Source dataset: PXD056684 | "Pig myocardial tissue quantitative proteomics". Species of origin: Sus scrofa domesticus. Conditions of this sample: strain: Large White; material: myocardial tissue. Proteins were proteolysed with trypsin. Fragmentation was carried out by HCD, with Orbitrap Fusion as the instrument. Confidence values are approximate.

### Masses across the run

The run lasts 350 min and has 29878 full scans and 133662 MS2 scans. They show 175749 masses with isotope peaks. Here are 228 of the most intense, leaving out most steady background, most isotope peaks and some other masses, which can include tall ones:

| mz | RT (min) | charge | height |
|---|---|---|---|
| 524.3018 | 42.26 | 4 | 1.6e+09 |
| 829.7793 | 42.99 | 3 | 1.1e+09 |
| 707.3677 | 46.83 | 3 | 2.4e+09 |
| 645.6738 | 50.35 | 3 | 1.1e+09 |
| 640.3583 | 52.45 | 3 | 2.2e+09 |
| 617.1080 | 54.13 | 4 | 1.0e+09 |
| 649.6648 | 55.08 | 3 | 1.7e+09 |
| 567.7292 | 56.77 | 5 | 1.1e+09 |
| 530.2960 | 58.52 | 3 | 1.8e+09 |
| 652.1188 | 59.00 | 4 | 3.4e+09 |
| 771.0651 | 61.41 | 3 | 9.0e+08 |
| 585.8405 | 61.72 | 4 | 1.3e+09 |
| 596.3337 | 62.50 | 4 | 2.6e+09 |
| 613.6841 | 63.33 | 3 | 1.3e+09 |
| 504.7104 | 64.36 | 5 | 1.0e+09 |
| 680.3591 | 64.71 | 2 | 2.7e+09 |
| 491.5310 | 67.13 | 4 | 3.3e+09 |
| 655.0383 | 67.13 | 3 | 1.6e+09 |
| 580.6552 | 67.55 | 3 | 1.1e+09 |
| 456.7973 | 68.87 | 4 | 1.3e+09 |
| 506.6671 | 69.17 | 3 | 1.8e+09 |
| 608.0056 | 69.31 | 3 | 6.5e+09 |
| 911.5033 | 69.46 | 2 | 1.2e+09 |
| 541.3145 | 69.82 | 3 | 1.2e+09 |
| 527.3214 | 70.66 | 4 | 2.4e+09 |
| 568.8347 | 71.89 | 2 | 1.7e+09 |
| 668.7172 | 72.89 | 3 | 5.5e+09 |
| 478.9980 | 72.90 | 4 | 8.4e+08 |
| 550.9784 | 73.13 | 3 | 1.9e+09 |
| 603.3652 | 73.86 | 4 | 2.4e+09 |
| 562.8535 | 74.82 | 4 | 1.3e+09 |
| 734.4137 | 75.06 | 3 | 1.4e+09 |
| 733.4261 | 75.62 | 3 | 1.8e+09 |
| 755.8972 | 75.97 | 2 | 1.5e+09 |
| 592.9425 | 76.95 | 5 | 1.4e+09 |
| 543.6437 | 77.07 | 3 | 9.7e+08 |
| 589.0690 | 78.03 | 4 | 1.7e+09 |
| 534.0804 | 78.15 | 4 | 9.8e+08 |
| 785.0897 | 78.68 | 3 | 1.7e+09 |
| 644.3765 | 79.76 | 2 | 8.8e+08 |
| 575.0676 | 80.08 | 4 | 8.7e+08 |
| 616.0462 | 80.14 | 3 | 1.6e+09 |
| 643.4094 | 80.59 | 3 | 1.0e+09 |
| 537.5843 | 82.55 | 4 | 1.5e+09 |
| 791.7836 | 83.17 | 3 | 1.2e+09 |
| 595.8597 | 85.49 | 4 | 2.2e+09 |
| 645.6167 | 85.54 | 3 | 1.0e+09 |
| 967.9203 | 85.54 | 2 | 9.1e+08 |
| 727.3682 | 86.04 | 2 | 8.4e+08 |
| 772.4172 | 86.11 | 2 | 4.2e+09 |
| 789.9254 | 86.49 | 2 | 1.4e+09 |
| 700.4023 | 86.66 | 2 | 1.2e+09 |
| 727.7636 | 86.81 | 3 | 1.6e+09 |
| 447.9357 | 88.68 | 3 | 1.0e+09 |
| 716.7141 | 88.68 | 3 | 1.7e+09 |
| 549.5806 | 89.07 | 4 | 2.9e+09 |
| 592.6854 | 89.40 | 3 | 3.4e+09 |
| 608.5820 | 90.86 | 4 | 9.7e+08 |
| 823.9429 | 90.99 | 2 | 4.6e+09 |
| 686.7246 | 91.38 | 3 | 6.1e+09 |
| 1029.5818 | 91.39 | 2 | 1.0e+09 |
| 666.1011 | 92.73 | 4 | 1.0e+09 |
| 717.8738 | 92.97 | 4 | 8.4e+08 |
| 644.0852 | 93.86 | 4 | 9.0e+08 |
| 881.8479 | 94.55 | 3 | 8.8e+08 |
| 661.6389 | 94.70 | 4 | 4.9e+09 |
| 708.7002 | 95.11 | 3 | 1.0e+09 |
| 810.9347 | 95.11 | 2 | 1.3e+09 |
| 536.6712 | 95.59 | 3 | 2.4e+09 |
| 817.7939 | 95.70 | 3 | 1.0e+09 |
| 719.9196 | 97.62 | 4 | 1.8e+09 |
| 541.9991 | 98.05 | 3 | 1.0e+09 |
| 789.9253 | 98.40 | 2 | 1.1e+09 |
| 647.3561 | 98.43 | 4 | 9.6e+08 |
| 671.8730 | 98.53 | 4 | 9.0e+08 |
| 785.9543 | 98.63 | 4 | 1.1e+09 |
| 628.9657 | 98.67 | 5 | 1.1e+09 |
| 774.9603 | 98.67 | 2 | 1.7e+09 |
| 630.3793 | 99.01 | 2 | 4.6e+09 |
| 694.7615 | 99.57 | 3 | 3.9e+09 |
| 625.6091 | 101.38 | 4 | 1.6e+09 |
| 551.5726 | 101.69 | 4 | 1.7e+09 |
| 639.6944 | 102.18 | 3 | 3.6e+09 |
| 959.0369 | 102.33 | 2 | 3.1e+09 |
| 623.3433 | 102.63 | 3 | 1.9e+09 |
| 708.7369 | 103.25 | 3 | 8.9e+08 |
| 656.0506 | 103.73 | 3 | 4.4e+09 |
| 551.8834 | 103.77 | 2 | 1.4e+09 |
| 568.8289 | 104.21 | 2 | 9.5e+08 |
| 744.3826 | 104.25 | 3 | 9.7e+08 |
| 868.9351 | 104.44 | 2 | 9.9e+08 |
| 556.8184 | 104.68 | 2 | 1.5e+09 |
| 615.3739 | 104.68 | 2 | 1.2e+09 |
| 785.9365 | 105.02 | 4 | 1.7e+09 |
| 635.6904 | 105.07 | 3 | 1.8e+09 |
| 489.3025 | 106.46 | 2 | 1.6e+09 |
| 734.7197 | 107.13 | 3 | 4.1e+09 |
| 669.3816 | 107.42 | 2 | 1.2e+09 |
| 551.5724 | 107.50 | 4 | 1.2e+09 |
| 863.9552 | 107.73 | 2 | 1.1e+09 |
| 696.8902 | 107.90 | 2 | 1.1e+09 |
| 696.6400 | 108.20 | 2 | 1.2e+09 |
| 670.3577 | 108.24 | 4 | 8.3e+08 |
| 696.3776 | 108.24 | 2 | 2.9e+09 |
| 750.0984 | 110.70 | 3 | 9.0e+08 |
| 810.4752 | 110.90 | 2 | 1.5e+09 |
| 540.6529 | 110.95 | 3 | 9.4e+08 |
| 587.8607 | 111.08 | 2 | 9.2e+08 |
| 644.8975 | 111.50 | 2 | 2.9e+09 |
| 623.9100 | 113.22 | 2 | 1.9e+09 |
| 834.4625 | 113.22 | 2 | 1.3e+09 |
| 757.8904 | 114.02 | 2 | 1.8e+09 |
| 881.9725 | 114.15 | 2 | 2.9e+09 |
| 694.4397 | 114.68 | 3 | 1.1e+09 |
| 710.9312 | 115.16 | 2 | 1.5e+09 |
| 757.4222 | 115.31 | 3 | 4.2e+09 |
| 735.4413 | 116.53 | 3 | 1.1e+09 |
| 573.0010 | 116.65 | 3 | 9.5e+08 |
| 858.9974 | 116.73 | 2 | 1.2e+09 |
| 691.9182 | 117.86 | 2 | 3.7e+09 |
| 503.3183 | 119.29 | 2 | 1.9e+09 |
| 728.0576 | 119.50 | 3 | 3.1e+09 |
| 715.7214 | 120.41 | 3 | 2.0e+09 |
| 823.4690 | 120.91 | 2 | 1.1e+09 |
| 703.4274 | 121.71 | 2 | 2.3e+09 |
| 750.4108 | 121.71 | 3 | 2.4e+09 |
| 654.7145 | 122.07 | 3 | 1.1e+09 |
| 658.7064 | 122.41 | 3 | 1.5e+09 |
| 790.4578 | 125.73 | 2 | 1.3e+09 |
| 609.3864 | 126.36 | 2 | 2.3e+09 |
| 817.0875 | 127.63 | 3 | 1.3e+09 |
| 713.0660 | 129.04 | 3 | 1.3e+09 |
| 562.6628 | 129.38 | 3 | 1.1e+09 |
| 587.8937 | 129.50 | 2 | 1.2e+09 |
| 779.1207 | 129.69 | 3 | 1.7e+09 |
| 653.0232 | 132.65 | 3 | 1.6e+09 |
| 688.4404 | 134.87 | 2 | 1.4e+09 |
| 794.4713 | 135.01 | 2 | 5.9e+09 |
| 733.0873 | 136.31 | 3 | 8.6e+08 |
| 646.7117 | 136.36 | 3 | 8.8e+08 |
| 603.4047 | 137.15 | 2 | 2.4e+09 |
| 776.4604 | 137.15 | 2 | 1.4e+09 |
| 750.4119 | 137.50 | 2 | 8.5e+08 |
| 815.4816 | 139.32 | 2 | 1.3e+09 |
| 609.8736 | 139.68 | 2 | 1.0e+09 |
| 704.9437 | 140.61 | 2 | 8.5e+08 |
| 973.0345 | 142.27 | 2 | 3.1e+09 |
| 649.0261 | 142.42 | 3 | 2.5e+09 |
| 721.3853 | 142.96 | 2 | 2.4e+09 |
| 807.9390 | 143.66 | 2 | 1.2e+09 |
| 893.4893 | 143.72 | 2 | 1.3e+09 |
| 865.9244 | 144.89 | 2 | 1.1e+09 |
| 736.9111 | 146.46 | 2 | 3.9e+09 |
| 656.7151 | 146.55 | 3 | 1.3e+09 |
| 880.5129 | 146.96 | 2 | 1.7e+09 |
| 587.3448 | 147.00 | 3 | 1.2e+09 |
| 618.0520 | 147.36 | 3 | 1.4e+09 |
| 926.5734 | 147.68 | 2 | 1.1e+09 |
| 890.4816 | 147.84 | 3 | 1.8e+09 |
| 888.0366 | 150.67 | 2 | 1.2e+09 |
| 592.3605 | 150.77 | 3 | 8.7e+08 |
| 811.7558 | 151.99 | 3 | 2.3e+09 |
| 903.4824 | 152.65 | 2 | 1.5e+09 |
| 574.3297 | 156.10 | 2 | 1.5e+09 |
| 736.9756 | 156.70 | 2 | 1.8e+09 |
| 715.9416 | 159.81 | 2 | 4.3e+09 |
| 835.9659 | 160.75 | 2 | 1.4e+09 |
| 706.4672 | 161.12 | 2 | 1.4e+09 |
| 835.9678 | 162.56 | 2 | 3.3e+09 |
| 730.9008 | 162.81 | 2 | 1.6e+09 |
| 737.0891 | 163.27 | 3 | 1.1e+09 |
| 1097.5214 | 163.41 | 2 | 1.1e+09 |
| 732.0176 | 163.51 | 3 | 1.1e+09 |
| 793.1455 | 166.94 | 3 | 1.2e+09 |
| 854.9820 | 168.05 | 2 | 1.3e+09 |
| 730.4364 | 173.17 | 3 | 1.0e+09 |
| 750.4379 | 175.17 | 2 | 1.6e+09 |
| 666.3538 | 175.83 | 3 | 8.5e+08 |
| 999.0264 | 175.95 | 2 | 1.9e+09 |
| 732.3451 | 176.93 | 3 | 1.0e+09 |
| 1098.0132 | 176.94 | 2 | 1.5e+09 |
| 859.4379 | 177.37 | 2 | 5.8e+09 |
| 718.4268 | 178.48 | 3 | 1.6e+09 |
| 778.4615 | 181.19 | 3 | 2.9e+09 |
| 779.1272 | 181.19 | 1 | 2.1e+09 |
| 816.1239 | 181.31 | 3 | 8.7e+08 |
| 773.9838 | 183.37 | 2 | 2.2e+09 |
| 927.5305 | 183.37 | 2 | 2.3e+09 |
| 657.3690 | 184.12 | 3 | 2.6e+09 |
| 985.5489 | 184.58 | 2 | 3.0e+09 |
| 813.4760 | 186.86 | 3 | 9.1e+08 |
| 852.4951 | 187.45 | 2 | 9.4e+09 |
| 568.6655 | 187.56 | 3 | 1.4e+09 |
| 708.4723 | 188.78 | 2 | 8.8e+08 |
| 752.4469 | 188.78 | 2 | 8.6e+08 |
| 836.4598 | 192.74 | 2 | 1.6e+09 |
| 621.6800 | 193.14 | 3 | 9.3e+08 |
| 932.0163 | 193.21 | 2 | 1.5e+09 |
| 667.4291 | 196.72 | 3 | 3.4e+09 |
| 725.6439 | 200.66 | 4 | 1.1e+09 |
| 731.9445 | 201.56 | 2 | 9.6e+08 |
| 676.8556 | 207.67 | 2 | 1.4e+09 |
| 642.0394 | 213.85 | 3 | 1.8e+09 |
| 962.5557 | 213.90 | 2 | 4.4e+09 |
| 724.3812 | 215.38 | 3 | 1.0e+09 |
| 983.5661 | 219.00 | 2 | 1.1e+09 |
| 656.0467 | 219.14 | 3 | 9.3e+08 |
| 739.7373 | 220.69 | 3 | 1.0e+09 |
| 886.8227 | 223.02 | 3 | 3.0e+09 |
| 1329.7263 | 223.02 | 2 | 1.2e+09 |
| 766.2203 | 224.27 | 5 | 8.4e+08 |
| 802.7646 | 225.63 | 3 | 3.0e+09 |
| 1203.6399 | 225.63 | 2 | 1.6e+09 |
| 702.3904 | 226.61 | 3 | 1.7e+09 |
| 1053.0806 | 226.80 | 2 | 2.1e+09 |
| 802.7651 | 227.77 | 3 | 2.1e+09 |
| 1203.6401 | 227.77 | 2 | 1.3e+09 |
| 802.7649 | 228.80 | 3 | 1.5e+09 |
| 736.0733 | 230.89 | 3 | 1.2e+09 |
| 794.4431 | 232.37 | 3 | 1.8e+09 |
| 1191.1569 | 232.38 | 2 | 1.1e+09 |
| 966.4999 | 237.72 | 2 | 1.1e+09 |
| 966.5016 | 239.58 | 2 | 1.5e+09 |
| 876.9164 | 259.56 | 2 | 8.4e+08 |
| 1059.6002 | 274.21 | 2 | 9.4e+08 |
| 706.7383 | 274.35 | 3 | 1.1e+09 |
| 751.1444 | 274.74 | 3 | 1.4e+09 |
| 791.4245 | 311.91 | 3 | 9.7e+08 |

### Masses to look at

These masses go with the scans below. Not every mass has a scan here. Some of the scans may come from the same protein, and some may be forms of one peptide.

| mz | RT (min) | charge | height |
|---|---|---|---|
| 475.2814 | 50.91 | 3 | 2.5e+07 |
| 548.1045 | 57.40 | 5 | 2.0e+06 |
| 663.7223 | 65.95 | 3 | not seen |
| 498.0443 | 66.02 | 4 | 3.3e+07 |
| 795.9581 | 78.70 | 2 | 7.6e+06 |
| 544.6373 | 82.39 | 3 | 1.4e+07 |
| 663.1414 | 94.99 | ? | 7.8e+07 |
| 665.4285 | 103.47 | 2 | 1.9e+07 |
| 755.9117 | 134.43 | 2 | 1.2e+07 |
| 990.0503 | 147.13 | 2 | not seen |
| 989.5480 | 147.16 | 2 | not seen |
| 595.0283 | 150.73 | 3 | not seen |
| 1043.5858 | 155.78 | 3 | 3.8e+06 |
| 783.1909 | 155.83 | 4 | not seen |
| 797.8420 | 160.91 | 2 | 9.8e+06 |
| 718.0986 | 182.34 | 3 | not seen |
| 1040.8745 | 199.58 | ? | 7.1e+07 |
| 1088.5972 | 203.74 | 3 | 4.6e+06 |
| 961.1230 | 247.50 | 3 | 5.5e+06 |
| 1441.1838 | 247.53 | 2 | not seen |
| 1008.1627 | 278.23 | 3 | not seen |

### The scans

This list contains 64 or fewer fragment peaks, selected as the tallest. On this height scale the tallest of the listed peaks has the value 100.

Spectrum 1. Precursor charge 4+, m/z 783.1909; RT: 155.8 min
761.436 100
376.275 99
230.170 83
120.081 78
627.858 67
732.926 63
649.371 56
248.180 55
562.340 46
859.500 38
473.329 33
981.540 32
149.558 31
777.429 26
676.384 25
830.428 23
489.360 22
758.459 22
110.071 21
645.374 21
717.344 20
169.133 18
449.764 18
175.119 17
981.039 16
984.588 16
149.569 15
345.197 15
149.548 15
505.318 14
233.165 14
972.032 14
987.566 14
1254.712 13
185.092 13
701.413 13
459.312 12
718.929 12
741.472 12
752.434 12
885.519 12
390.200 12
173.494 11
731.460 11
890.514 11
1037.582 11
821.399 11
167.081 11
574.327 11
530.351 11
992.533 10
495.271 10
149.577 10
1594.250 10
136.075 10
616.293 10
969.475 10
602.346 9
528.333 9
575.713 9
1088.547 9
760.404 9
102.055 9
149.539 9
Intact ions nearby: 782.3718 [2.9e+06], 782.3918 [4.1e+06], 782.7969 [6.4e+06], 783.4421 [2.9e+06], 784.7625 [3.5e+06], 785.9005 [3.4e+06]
Assignment: (tmt)-DK(tmt)PAPGTEPLGPVSSSIFLQSGEK(tmt) with an M+1 precursor
Confidence: confident, 99%
Assignments:
y1 +K(tmt): 376.28
y2 +E: 505.32
y3 +G: 562.34
y4 +S: 649.37
y5 +Q: 777.43
y6 +L: 890.51
y7 +F: 1037.58
b1 +(tmt)-D: 345.20
b8: 1254.71
b8++: 627.86
b9++ +P: 676.38
b10++ +L: 732.93
b11++ +G: 761.44
b13++ +PV: 859.50
y5-NH3: 760.40
b11-H2O++: 752.43
b16-H2O++: 981.04
b16-NH3++: 981.54
immonium E: 102.06
immonium F: 120.08
tag ion: 230.17

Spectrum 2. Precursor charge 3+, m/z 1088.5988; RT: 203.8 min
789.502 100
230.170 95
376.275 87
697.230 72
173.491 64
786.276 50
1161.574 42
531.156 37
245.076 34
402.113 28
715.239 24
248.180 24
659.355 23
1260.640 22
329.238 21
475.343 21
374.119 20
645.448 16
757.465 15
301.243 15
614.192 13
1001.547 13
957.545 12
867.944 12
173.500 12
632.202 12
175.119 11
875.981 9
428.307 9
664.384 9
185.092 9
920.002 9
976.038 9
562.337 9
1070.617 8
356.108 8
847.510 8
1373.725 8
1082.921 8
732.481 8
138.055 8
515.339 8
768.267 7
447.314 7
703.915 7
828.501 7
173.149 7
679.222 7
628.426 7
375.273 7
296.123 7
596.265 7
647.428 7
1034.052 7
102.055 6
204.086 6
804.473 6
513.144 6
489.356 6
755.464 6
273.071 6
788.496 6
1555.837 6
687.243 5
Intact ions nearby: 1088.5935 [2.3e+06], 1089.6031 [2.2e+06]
Assignment: (tmt)-VVSLEAELQDISSQESK(tmt)DEASLAK(tmt)
Confidence: confident, 99%
Assignments:
y1 +K(tmt): 376.28
y2 +A: 447.31
y4 +SL: 647.43
y6 +EA: 847.51
y9++ +SK(tmt)D: 703.92
y12++ +SQE: 875.98
y14++ +IS: 976.04
b1 +(tmt)-V: 329.24
b2 +V: 428.31
b3 +S: 515.34
b4 +L: 628.43
b5 +E: 757.47
b6 +A: 828.50
b7 +E: 957.55
a1: 301.24
p-NH3+++: 1082.92
immonium E: 102.06
tag ion: 230.17

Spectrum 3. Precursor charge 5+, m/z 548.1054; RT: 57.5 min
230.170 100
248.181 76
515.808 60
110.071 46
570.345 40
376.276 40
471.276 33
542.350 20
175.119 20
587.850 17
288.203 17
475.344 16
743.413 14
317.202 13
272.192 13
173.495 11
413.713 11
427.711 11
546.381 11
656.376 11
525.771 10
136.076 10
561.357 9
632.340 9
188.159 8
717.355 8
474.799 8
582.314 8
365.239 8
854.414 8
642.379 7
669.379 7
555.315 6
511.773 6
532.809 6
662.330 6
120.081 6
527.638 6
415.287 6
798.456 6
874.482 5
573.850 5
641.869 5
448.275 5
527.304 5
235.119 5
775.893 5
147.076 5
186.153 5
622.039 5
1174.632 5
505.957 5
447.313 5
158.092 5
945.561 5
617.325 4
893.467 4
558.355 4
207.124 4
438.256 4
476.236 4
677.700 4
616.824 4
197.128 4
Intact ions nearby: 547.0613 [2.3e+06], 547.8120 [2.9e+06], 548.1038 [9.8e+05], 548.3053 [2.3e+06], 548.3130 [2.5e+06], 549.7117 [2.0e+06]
Assignment: (tmt)-AAQC(cam)GHPVLC(cam)VQPHHIGVAVK(tmt)
Confidence: confident, 99%
Assignments:
y1 +K(tmt): 376.28
y2 +V: 475.34
y3 +A: 546.38
b5: 717.36
b6 +H: 854.41
b6++: 427.71
b7++ +P: 476.24
b8++ +V: 525.77
b9++ +L: 582.31
b10++ +C(cam): 662.33
b12++ +VQ: 775.89
immonium H: 110.07
tag ion: 230.17

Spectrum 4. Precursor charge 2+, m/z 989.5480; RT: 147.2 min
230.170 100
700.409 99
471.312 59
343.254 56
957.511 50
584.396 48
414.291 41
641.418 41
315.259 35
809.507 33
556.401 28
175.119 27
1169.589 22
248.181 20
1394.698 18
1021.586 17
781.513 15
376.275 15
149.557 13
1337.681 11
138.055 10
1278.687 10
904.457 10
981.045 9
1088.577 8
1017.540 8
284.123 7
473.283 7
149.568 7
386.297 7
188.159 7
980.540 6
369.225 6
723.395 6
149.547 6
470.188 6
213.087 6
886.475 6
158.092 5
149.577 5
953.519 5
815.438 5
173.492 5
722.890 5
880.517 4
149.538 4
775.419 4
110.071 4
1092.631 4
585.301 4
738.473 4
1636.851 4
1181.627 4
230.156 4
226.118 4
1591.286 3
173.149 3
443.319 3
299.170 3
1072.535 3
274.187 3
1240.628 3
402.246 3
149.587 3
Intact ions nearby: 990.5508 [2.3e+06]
Assignment: (tmt)-LAGLGPAPDAADGGLAGAVR
Confidence: confident, 99%
Assignments:
y1 +R: 175.12
y2 +V: 274.19
y4 +GA: 402.25
y5 +A: 473.28
y8 +GGL: 700.41
y9 +D: 815.44
y10 +A: 886.48
y11 +A: 957.51
y12 +D: 1072.54
y13 +P: 1169.59
y13++: 585.30
y14 +A: 1240.63
y15 +P: 1337.68
y16 +G: 1394.70
b1 +(tmt)-L: 343.25
b2 +A: 414.29
b3 +G: 471.31
b4 +L: 584.40
b5 +G: 641.42
b6 +P: 738.47
b7 +A: 809.51
b9 +PD: 1021.59
b10 +A: 1092.63
b12 +AD: 1278.69
y1-NH3: 158.09
a1: 315.26
a2: 386.30
a3: 443.32
a4: 556.40
a7: 781.51
p-H2O++: 980.54
p-NH3++: 981.05
int. PD: 213.09
int. GPA: 226.12
int. APD: 284.12
int. AGLG: 299.17
int. PDAAD: 470.19
tag ion: 230.17

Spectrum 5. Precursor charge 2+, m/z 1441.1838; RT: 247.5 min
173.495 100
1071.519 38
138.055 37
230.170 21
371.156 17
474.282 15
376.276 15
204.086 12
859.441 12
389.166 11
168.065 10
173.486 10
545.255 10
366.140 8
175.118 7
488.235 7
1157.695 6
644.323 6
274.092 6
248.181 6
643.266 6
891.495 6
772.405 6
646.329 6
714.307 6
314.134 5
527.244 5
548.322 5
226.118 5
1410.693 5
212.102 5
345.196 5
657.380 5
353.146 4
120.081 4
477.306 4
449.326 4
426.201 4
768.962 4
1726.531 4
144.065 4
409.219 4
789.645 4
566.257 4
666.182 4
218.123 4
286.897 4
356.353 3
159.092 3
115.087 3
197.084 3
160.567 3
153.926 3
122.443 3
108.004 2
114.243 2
Assignment: (ac)-TSTGVGVNPAGSSNEAPEIPDNVGDWLR
Confidence: probable, 90%
Assignments:
y1 +R: 175.12
y3 +WL: 474.28
y5 +GD: 646.33
y7 +NV: 859.44
y9 +PD: 1071.52
y12 +PEI: 1410.69
b1 +(ac)-T: 144.07
b4 +STG: 389.17
b5 +V: 488.24
b6 +G: 545.26
b7 +V: 644.32
b3-H2O: 314.13
b4-H2O: 371.16
b6-H2O: 527.24
int. PAG: 226.12
immonium W: 159.09

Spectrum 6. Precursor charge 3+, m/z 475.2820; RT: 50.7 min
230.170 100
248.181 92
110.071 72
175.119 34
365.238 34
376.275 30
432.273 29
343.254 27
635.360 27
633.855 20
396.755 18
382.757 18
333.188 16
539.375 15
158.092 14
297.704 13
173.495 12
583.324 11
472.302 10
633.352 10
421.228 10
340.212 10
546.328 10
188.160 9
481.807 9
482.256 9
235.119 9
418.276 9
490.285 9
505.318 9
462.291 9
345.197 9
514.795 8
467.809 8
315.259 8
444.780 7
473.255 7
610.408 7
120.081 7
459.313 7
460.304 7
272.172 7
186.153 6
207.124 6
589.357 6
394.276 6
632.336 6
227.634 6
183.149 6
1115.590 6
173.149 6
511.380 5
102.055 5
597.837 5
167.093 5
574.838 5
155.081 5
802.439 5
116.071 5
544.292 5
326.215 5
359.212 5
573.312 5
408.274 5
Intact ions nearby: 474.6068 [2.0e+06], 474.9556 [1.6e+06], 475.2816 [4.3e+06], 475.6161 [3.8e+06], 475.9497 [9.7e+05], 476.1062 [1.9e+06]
Assignment: (tmt)-EFK(tmt)VTDAR
Confidence: probable, 90%
Assignments:
y1 +R: 175.12
b1 +(tmt)-E: 359.21
b3++ +FK(tmt): 432.27
b4++ +V: 481.81
y1-NH3: 158.09
immonium E: 102.06
immonium F: 120.08
tag ion: 230.17

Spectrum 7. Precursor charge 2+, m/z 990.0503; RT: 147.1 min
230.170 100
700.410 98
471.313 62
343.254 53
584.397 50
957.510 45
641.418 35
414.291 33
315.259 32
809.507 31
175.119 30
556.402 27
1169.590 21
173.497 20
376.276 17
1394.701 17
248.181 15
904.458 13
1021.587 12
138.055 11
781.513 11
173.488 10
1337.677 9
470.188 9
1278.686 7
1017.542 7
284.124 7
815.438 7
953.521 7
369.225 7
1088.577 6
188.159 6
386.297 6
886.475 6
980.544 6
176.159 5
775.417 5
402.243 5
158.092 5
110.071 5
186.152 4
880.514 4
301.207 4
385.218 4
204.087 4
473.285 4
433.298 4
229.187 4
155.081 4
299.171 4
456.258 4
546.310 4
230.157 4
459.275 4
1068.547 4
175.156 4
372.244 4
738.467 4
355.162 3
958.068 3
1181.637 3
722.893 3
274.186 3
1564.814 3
Assignment: (tmt)-LAGLGPAPDAADGGLAGAVR with an M+1 precursor
Confidence: confident, 99%
Assignments:
y1 +R: 175.12
y2 +V: 274.19
y4 +GA: 402.24
y5 +A: 473.29
y8 +GGL: 700.41
y9 +D: 815.44
y10 +A: 886.48
y11 +A: 957.51
y13 +PD: 1169.59
y15 +PA: 1337.68
y16 +G: 1394.70
y18 +GL: 1564.81
b1 +(tmt)-L: 343.25
b2 +A: 414.29
b3 +G: 471.31
b4 +L: 584.40
b5 +G: 641.42
b6 +P: 738.47
b7 +A: 809.51
b9 +PD: 1021.59
b12 +AAD: 1278.69
y1-NH3: 158.09
y4-NH3: 385.22
y5-NH3: 456.26
a1: 315.26
a2: 386.30
a4: 556.40
a7: 781.51
p-H2O++: 980.54
int. GP: 155.08
int. APD: 284.12
int. AGLG: 299.17
int. APDA: 355.16
int. PDAAD: 470.19
tag ion: 230.17

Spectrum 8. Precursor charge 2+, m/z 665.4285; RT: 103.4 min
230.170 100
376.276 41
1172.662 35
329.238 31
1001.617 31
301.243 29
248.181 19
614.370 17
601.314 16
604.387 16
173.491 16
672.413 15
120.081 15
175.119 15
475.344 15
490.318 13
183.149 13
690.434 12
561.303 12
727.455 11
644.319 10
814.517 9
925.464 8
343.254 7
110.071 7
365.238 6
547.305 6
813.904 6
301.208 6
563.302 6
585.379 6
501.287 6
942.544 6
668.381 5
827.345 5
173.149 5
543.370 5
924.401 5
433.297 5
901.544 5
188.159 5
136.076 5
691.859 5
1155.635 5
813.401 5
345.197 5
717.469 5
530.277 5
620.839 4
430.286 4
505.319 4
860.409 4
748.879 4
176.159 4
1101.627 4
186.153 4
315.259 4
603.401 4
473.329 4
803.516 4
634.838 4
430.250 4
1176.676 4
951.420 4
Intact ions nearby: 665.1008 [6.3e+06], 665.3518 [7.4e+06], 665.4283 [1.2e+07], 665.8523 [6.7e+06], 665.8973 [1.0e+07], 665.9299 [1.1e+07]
Assignment: (tmt)-VPTISINK(tmt)
Confidence: probable, 85%
Assignments:
y1 +K(tmt): 376.28
y2 +N: 490.32
y3 +I: 603.40
y4 +S: 690.43
y5 +I: 803.52
y7 +PT: 1001.62
b1 +(tmt)-V: 329.24
b5: 727.46
a1: 301.24
tag ion: 230.17

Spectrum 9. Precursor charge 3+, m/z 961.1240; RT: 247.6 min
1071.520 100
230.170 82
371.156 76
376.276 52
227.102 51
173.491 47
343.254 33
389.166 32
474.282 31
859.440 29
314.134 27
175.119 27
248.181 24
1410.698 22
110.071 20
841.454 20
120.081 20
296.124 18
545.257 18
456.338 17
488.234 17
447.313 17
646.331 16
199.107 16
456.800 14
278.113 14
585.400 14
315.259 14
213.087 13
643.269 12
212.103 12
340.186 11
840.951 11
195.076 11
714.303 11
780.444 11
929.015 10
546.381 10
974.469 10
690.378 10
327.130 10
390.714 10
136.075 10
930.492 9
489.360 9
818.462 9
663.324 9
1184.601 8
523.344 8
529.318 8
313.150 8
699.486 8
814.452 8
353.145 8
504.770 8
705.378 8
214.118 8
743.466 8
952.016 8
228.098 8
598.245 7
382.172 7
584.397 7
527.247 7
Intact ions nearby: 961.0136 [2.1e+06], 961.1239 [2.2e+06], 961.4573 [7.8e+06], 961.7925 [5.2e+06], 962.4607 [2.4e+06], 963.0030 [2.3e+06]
Same neutral mass as scan 5, in a different charge state and at about the same time. Recurring here: that scan's b5, b6, y1, y3, y5, y7, y9 and y12.
Assignment: (ac)-TSTGVGVNPAGSSNEAPEIPDNVGDWLR
Confidence: probable, 90%
Assignments:
y1 +R: 175.12
y3 +WL: 474.28
y5 +GD: 646.33
y7 +NV: 859.44
y8 +D: 974.47
y9 +P: 1071.52
y10 +I: 1184.60
y12 +PE: 1410.70
b4: 389.17
b5 +V: 488.23
b6 +G: 545.26
b2-H2O: 213.09
b3-H2O: 314.13
b4-H2O: 371.16
b6-H2O: 527.25
int. GVG: 214.12
int. PAGS: 313.15
int. PDN: 327.13
int. PEI: 340.19
int. PDNVGD: 598.25

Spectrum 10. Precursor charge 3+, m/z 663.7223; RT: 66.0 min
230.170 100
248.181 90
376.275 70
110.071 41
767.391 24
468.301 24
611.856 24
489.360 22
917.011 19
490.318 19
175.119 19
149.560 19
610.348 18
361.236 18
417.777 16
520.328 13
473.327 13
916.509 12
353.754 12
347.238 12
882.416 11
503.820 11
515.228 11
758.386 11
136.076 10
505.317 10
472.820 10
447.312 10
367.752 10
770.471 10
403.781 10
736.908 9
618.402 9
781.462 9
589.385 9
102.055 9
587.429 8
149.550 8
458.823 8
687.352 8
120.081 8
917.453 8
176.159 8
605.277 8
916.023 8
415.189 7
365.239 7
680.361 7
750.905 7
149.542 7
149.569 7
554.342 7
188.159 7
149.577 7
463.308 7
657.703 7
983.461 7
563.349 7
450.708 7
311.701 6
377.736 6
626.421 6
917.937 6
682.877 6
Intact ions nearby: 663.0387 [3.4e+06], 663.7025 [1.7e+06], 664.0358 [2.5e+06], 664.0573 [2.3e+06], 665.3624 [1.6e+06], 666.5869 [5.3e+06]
Assignment: (tmt)-K(tmt)FPLC(cam)DGSHIK(tmt)
Confidence: confident, 99%
Assignments:
y1 +K(tmt): 376.28
y2 +I: 489.36
y3 +H: 626.42
y5 +GS: 770.47
b1 +(tmt)-K(tmt): 587.43
b2++ +F: 367.75
b4++ +PL: 472.82
b6++ +C(cam)D: 610.35
b9++ +GSH: 750.91
immonium H: 110.07
immonium F: 120.08
tag ion: 230.17

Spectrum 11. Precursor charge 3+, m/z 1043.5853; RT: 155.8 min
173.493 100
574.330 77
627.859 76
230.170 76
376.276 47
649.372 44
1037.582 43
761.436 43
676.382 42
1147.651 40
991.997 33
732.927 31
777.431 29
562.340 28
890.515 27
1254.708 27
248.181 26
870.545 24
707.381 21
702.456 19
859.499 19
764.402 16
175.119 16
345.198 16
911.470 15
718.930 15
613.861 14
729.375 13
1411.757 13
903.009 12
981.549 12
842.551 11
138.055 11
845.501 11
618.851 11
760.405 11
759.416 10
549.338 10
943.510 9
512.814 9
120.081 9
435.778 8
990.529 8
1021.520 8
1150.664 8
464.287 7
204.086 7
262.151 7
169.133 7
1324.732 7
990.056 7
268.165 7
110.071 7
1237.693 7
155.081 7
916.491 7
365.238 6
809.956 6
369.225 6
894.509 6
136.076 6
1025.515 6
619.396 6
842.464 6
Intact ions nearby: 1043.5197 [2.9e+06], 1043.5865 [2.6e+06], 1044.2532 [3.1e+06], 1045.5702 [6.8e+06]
Assignment: (tmt)-DK(tmt)PAPGTEPLGPVSSSIFLQSGEK(tmt)
Confidence: confident, 99%
Assignments:
y1 +K(tmt): 376.28
y3 +GE: 562.34
y4 +S: 649.37
y5 +Q: 777.43
y6 +L: 890.52
y7 +F: 1037.58
y8 +I: 1150.66
y9 +S: 1237.69
y10 +S: 1324.73
y11 +S: 1411.76
b1 +(tmt)-D: 345.20
b2 +K(tmt): 702.46
b4 +PA: 870.55
b4++: 435.78
b6++ +PG: 512.81
b8 +TE: 1254.71
b8++: 627.86
b9++ +P: 676.38
b10++ +L: 732.93
b11++ +G: 761.44
b12++ +P: 809.96
b13++ +V: 859.50
b14++ +S: 903.01
y5-H2O: 759.42
y5-NH3: 760.41
b8-H2O++: 618.85
b14-NH3++: 894.51
a4: 842.55
int. PG: 155.08
int. PLG: 268.17
int. PLGPV: 464.29
immonium F: 120.08
tag ion: 230.17

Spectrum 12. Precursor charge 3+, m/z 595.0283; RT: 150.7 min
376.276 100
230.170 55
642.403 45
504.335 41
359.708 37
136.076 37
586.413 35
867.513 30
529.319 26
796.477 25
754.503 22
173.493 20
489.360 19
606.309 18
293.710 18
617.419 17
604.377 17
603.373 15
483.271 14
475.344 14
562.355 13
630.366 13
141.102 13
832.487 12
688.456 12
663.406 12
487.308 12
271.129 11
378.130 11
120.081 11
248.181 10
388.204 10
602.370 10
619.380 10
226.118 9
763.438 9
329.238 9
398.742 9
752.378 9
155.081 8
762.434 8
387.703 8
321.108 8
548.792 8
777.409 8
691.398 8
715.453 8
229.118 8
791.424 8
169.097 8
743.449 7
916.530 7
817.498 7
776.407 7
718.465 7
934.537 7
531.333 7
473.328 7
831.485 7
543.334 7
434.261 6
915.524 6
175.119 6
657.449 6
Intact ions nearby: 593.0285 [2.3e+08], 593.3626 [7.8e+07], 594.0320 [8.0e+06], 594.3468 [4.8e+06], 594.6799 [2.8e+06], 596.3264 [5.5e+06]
Assignment: (tmt)-VAELPGAVEALQK(tmt)
Confidence: confident, 99%
Assignments:
y1 +K(tmt): 376.28
y2 +Q: 504.34
y3 +L: 617.42
y4 +A: 688.46
y5 +E: 817.50
b1 +(tmt)-V: 329.24
b3 +AE: 529.32
b4 +L: 642.40
b6 +PG: 796.48
b7 +A: 867.51
y2-NH3: 487.31
int. PGA: 226.12
tag ion: 230.17

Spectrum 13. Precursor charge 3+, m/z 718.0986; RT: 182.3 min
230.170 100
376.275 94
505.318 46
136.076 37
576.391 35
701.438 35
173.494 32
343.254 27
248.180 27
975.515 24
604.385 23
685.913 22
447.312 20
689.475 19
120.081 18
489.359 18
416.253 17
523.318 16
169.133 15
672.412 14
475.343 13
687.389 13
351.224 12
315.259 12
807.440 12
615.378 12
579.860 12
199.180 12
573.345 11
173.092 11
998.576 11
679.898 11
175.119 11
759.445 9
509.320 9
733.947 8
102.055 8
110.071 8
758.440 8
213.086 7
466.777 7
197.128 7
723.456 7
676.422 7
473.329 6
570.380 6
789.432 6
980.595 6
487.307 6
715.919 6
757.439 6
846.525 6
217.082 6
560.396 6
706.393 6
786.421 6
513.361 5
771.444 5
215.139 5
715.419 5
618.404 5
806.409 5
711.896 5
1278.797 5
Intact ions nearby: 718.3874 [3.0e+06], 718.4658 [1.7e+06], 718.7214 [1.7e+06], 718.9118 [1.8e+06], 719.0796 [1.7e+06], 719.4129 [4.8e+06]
Assignment: (tmt)-EK(tmt)DTLLAEAFSLK(tmt)
Confidence: confident, 99%
Assignments:
y1 +K(tmt): 376.28
y2 +L: 489.36
y3 +S: 576.39
y4 +F: 723.46
b3++ +(tmt)-EK(tmt)D: 416.25
b4++ +T: 466.78
b5++ +L: 523.32
b6++ +L: 579.86
b7++ +A: 615.38
b8++ +E: 679.90
b9++ +A: 715.42
immonium E: 102.06
immonium F: 120.08
tag ion: 230.17
b9++ iso1: 715.92
Looks chimeric with: (tmt)-TEIVSTDYNTLLTVK(tmt) (3+), giving y2 475.34, b3 573.35, b4 672.41, y4 689.48, b5 759.45, b7 975.52

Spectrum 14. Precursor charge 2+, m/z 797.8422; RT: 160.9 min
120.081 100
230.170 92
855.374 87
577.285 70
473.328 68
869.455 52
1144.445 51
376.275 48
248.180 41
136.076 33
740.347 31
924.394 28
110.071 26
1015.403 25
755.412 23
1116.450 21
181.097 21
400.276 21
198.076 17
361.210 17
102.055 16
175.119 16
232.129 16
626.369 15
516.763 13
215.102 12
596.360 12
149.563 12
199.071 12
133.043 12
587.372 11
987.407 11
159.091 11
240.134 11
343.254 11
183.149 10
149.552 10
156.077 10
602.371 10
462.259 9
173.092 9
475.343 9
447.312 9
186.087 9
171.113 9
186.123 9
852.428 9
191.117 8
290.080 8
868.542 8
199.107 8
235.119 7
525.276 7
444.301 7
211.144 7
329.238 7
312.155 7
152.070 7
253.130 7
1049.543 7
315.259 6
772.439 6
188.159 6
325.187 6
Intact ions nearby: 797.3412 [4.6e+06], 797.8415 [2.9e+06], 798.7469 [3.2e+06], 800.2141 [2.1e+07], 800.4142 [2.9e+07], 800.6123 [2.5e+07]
Assignment: (tmt)-MTDYDC(cam)EFANV with an M+1 precursor
Confidence: confident, 99%
Assignments:
y2 +NV: 232.13
b1 +(tmt)-M: 361.21
b2 +T: 462.26
b3 +D: 577.29
b4 +Y: 740.35
b5 +D: 855.37
b6 +C(cam): 1015.40
b7 +E: 1144.45
y2-NH3: 215.10
a6: 987.41
a7: 1116.45
immonium E: 102.06
immonium F: 120.08
immonium C(cam): 133.04
immonium Y: 136.08
tag ion: 230.17

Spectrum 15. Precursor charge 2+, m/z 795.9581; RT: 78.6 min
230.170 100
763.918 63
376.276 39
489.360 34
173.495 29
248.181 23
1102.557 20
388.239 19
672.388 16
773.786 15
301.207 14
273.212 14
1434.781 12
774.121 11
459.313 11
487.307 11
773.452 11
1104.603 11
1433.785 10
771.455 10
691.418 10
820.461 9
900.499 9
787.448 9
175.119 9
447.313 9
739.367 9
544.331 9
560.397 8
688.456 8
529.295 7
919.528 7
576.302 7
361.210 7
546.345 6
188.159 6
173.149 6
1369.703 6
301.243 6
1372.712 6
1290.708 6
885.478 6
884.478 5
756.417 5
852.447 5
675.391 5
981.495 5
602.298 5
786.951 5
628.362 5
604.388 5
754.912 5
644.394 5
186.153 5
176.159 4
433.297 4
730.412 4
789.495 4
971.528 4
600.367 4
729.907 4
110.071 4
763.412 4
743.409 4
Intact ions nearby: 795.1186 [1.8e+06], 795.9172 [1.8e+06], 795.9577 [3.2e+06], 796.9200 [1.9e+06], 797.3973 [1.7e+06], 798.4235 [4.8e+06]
Assignment: (tmt)-ASVGQVESDLK(tmt)
Confidence: confident, 99%
Assignments:
y1 +K(tmt): 376.28
y2 +L: 489.36
y3 +D: 604.39
y4 +S: 691.42
y5 +E: 820.46
y6 +V: 919.53
y8 +GQ: 1104.60
y10 +SV: 1290.71
b1 +(tmt)-A: 301.21
b2 +S: 388.24
b3 +V: 487.31
b4 +G: 544.33
b5 +Q: 672.39
b6 +V: 771.46
b7 +E: 900.50
b9 +SD: 1102.56
a1: 273.21
a3: 459.31
a5: 644.39
p-H2O++: 786.95
p-NH3++: 787.45
tag ion: 230.17

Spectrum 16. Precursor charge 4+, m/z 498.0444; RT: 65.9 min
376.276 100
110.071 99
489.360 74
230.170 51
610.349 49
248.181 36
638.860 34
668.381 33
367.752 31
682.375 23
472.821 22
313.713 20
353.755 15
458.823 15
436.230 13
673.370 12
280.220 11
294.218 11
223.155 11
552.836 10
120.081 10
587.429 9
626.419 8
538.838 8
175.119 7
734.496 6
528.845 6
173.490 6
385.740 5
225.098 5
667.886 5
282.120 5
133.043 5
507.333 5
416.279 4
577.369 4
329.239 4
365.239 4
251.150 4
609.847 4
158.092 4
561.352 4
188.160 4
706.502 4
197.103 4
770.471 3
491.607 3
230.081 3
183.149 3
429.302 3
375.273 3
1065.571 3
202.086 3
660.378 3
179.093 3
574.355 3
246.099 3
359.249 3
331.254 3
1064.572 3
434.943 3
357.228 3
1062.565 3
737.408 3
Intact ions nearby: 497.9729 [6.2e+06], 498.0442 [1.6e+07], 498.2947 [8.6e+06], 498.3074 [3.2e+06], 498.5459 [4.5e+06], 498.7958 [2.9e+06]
The same neutral mass as scan 10, at another charge and at about the same time. The peaks in common include that scan's b1, b2++, b4++, b6++, y1, y2, y3 and y5.
Assignment: (tmt)-K(tmt)FPLC(cam)DGSHIK(tmt)
Confidence: confident, 99%
Assignments:
y1 +K(tmt): 376.28
y2 +I: 489.36
y3 +H: 626.42
y3++: 313.71
y4++ +S: 357.23
y5 +G: 770.47
y5++: 385.74
b1 +(tmt)-K(tmt): 587.43
b1++: 294.22
b2 +F: 734.50
b2++: 367.75
b3++ +P: 416.28
b4++ +L: 472.82
b5++ +C(cam): 552.84
b6++ +D: 610.35
b7++ +G: 638.86
b8++ +S: 682.38
y1-NH3: 359.25
b8-H2O++: 673.37
a2: 706.50
int. SH-CO: 197.10
int. HI-CO: 223.16
int. SH: 225.10
int. HI: 251.15
int. GSH: 282.12
immonium H: 110.07
immonium F: 120.08
immonium C(cam): 133.04
tag ion: 230.17

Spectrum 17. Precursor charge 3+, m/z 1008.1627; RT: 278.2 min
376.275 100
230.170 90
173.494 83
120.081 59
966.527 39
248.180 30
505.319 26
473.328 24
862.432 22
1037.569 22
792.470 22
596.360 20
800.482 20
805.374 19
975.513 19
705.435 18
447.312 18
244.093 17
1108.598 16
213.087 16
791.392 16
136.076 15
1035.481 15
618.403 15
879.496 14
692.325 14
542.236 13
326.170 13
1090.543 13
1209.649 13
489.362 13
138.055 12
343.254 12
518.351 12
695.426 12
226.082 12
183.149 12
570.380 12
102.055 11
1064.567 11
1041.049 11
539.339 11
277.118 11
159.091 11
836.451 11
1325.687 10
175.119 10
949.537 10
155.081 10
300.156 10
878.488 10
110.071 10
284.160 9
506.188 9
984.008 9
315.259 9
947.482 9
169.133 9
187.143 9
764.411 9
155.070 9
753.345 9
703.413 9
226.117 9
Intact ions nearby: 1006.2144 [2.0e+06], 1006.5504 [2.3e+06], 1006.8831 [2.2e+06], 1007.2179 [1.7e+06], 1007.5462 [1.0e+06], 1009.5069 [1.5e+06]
Assignment: unassigned

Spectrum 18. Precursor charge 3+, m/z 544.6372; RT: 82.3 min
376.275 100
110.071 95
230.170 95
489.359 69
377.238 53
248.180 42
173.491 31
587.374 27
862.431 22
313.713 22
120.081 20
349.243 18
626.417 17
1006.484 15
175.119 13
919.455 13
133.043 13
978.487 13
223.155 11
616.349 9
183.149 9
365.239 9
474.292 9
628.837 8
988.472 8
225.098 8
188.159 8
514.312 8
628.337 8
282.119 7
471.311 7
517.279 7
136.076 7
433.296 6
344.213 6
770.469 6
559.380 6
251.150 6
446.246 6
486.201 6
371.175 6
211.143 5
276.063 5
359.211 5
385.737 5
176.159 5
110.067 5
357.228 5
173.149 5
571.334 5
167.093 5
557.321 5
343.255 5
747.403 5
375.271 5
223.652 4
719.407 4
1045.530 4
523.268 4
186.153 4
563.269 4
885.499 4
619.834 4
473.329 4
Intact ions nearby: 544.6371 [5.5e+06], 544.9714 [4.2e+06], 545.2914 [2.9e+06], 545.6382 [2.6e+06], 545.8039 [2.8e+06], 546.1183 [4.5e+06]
Relative to scan 10, this peptide measures about 357.26 Da lighter. Recurring here: that scan's y1, y2, y3 and y5.
Assignment: (tmt)-FPLC(cam)DGSHIK(tmt)
Confidence: confident, 99%
Assignments:
y1 +K(tmt): 376.28
y2 +I: 489.36
y3 +H: 626.42
y3++: 313.71
y4++ +S: 357.23
y5 +G: 770.47
y5++: 385.74
y6 +D: 885.50
y7 +C(cam): 1045.53
y7++: 523.27
y9++ +PL: 628.34
b1 +(tmt)-F: 377.24
b2 +P: 474.29
b3 +L: 587.37
b4 +C(cam): 747.40
b5 +D: 862.43
b6 +G: 919.46
b7 +S: 1006.48
b7-H2O: 988.47
b8-H2O++: 563.27
a1: 349.24
a3: 559.38
a4: 719.41
a7: 978.49
int. PL-CO: 183.15
int. PL: 211.14
int. HI-CO: 223.16
int. SH: 225.10
int. HI: 251.15
int. C(cam)D: 276.06
int. GSH: 282.12
int. PLC(cam): 371.18
int. PLC(cam)D: 486.20
immonium H: 110.07
immonium F: 120.08
immonium C(cam): 133.04
tag ion: 230.17
y9++ iso1: 628.84

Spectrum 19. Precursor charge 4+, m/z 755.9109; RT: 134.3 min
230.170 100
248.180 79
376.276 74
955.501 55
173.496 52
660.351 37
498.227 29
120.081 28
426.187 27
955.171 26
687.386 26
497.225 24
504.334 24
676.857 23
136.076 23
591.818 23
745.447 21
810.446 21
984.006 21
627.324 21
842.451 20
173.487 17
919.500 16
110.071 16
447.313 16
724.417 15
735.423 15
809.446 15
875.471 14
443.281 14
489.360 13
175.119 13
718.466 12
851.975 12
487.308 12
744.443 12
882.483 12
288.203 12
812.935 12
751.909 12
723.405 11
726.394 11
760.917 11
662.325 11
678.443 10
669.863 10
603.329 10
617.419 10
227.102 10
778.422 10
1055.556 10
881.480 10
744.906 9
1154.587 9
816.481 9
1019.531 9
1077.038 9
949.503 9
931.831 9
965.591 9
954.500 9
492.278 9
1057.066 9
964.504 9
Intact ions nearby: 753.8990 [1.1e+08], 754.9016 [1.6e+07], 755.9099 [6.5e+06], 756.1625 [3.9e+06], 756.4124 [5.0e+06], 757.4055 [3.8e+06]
Assignment: (tmt)-AAALRPEEDGVFRPSEAFETLQK(tmt) with an M+1 precursor
Confidence: probable, 90%
Assignments:
y1 +K(tmt): 376.28
y2 +Q: 504.33
y3 +L: 617.42
y4 +T: 718.47
y14++: 919.50
y18++: 1154.59
b3 +(tmt)-AAA: 443.28
b9++: 591.82
b11++ +GV: 669.86
y2-NH3: 487.31
y13-NH3++: 882.48
b13-NH3++: 812.94
immonium F: 120.08
tag ion: 230.17

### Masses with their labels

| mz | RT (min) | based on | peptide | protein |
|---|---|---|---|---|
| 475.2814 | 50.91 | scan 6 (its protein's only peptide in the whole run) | (tmt)-EFK(tmt)VTDAR | Receptor-type tyrosine-protein phosphatase S (A0A8D0XAQ9) (rests on one peptide) |
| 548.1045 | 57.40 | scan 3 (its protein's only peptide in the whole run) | (tmt)-AAQC(cam)GHPVLC(cam)VQPHHIGVAVK(tmt) | NFIC (or a close relative) (rests on one peptide) |
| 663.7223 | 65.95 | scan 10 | (tmt)-K(tmt)FPLC(cam)DGSHIK(tmt) | CDGSH iron-sulfur domain-containing protein 2 (A0A8D1FI88) |
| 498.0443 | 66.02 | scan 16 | (tmt)-K(tmt)FPLC(cam)DGSHIK(tmt) | CDGSH iron-sulfur domain-containing protein 2 (A0A8D1FI88) |
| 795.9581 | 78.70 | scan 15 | (tmt)-ASVGQVESDLK(tmt) | Cytoskeleton-associated protein 4 (A0A480YZR2) |
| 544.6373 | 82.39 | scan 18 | (tmt)-FPLC(cam)DGSHIK(tmt) | CDGSH iron-sulfur domain-containing protein 2 (A0A8D1FI88) |
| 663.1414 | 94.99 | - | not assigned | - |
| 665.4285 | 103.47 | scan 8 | (tmt)-VPTISINK(tmt) | - |
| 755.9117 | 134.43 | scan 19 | (tmt)-AAALRPEEDGVFRPSEAFETLQK(tmt) with an M+1 precursor | Cytoskeleton-associated protein 4 (A0A480YZR2) |
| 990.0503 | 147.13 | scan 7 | (tmt)-LAGLGPAPDAADGGLAGAVR with an M+1 precursor | Cytoskeleton-associated protein 4 (A0A480YZR2) |
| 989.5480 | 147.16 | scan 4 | (tmt)-LAGLGPAPDAADGGLAGAVR | Cytoskeleton-associated protein 4 (A0A480YZR2) |
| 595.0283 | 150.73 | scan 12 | (tmt)-VAELPGAVEALQK(tmt) | Cytoskeleton-associated protein 4 (A0A480YZR2) |
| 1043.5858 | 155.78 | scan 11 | (tmt)-DK(tmt)PAPGTEPLGPVSSSIFLQSGEK(tmt) | PROB1 |
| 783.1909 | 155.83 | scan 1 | (tmt)-DK(tmt)PAPGTEPLGPVSSSIFLQSGEK(tmt) with an M+1 precursor | PROB1 |
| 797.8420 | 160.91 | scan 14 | (tmt)-MTDYDC(cam)EFANV with an M+1 precursor | DPT |
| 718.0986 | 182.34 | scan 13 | (tmt)-EK(tmt)DTLLAEAFSLK(tmt) | Unconventional myosin-XVIIIa (A0A8D1J2S8) |
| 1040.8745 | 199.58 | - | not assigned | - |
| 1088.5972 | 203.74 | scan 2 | (tmt)-VVSLEAELQDISSQESK(tmt)DEASLAK(tmt) | Unconventional myosin-XVIIIa (A0A8D1J2S8) |
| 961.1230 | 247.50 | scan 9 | (ac)-TSTGVGVNPAGSSNEAPEIPDNVGDWLR | Mitochondrial import receptor subunit TOM6 homolog (A0A8D1QMK9) |
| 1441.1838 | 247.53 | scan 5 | (ac)-TSTGVGVNPAGSSNEAPEIPDNVGDWLR | Mitochondrial import receptor subunit TOM6 homolog (A0A8D1QMK9) |
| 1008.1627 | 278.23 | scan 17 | not assigned | - |

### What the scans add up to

- Scans 2 and 13: 2 peptides of Unconventional myosin-XVIIIa (A0A8D1J2S8). These scans cover residues 1483-1495 and 1512-1535 of its 2427 residues.
- Scans 4, 7, 12, 15 and 19: 4 peptides of Cytoskeleton-associated protein 4 (A0A480YZR2). These scans cover residues 373-395, 446-465, 485-497 and 531-541 of its 592 residues.
- Scans 10, 16 and 18: 2 peptides of CDGSH iron-sulfur domain-containing protein 2 (A0A8D1FI88). These scans cover residues 106-116 of its 135 residues.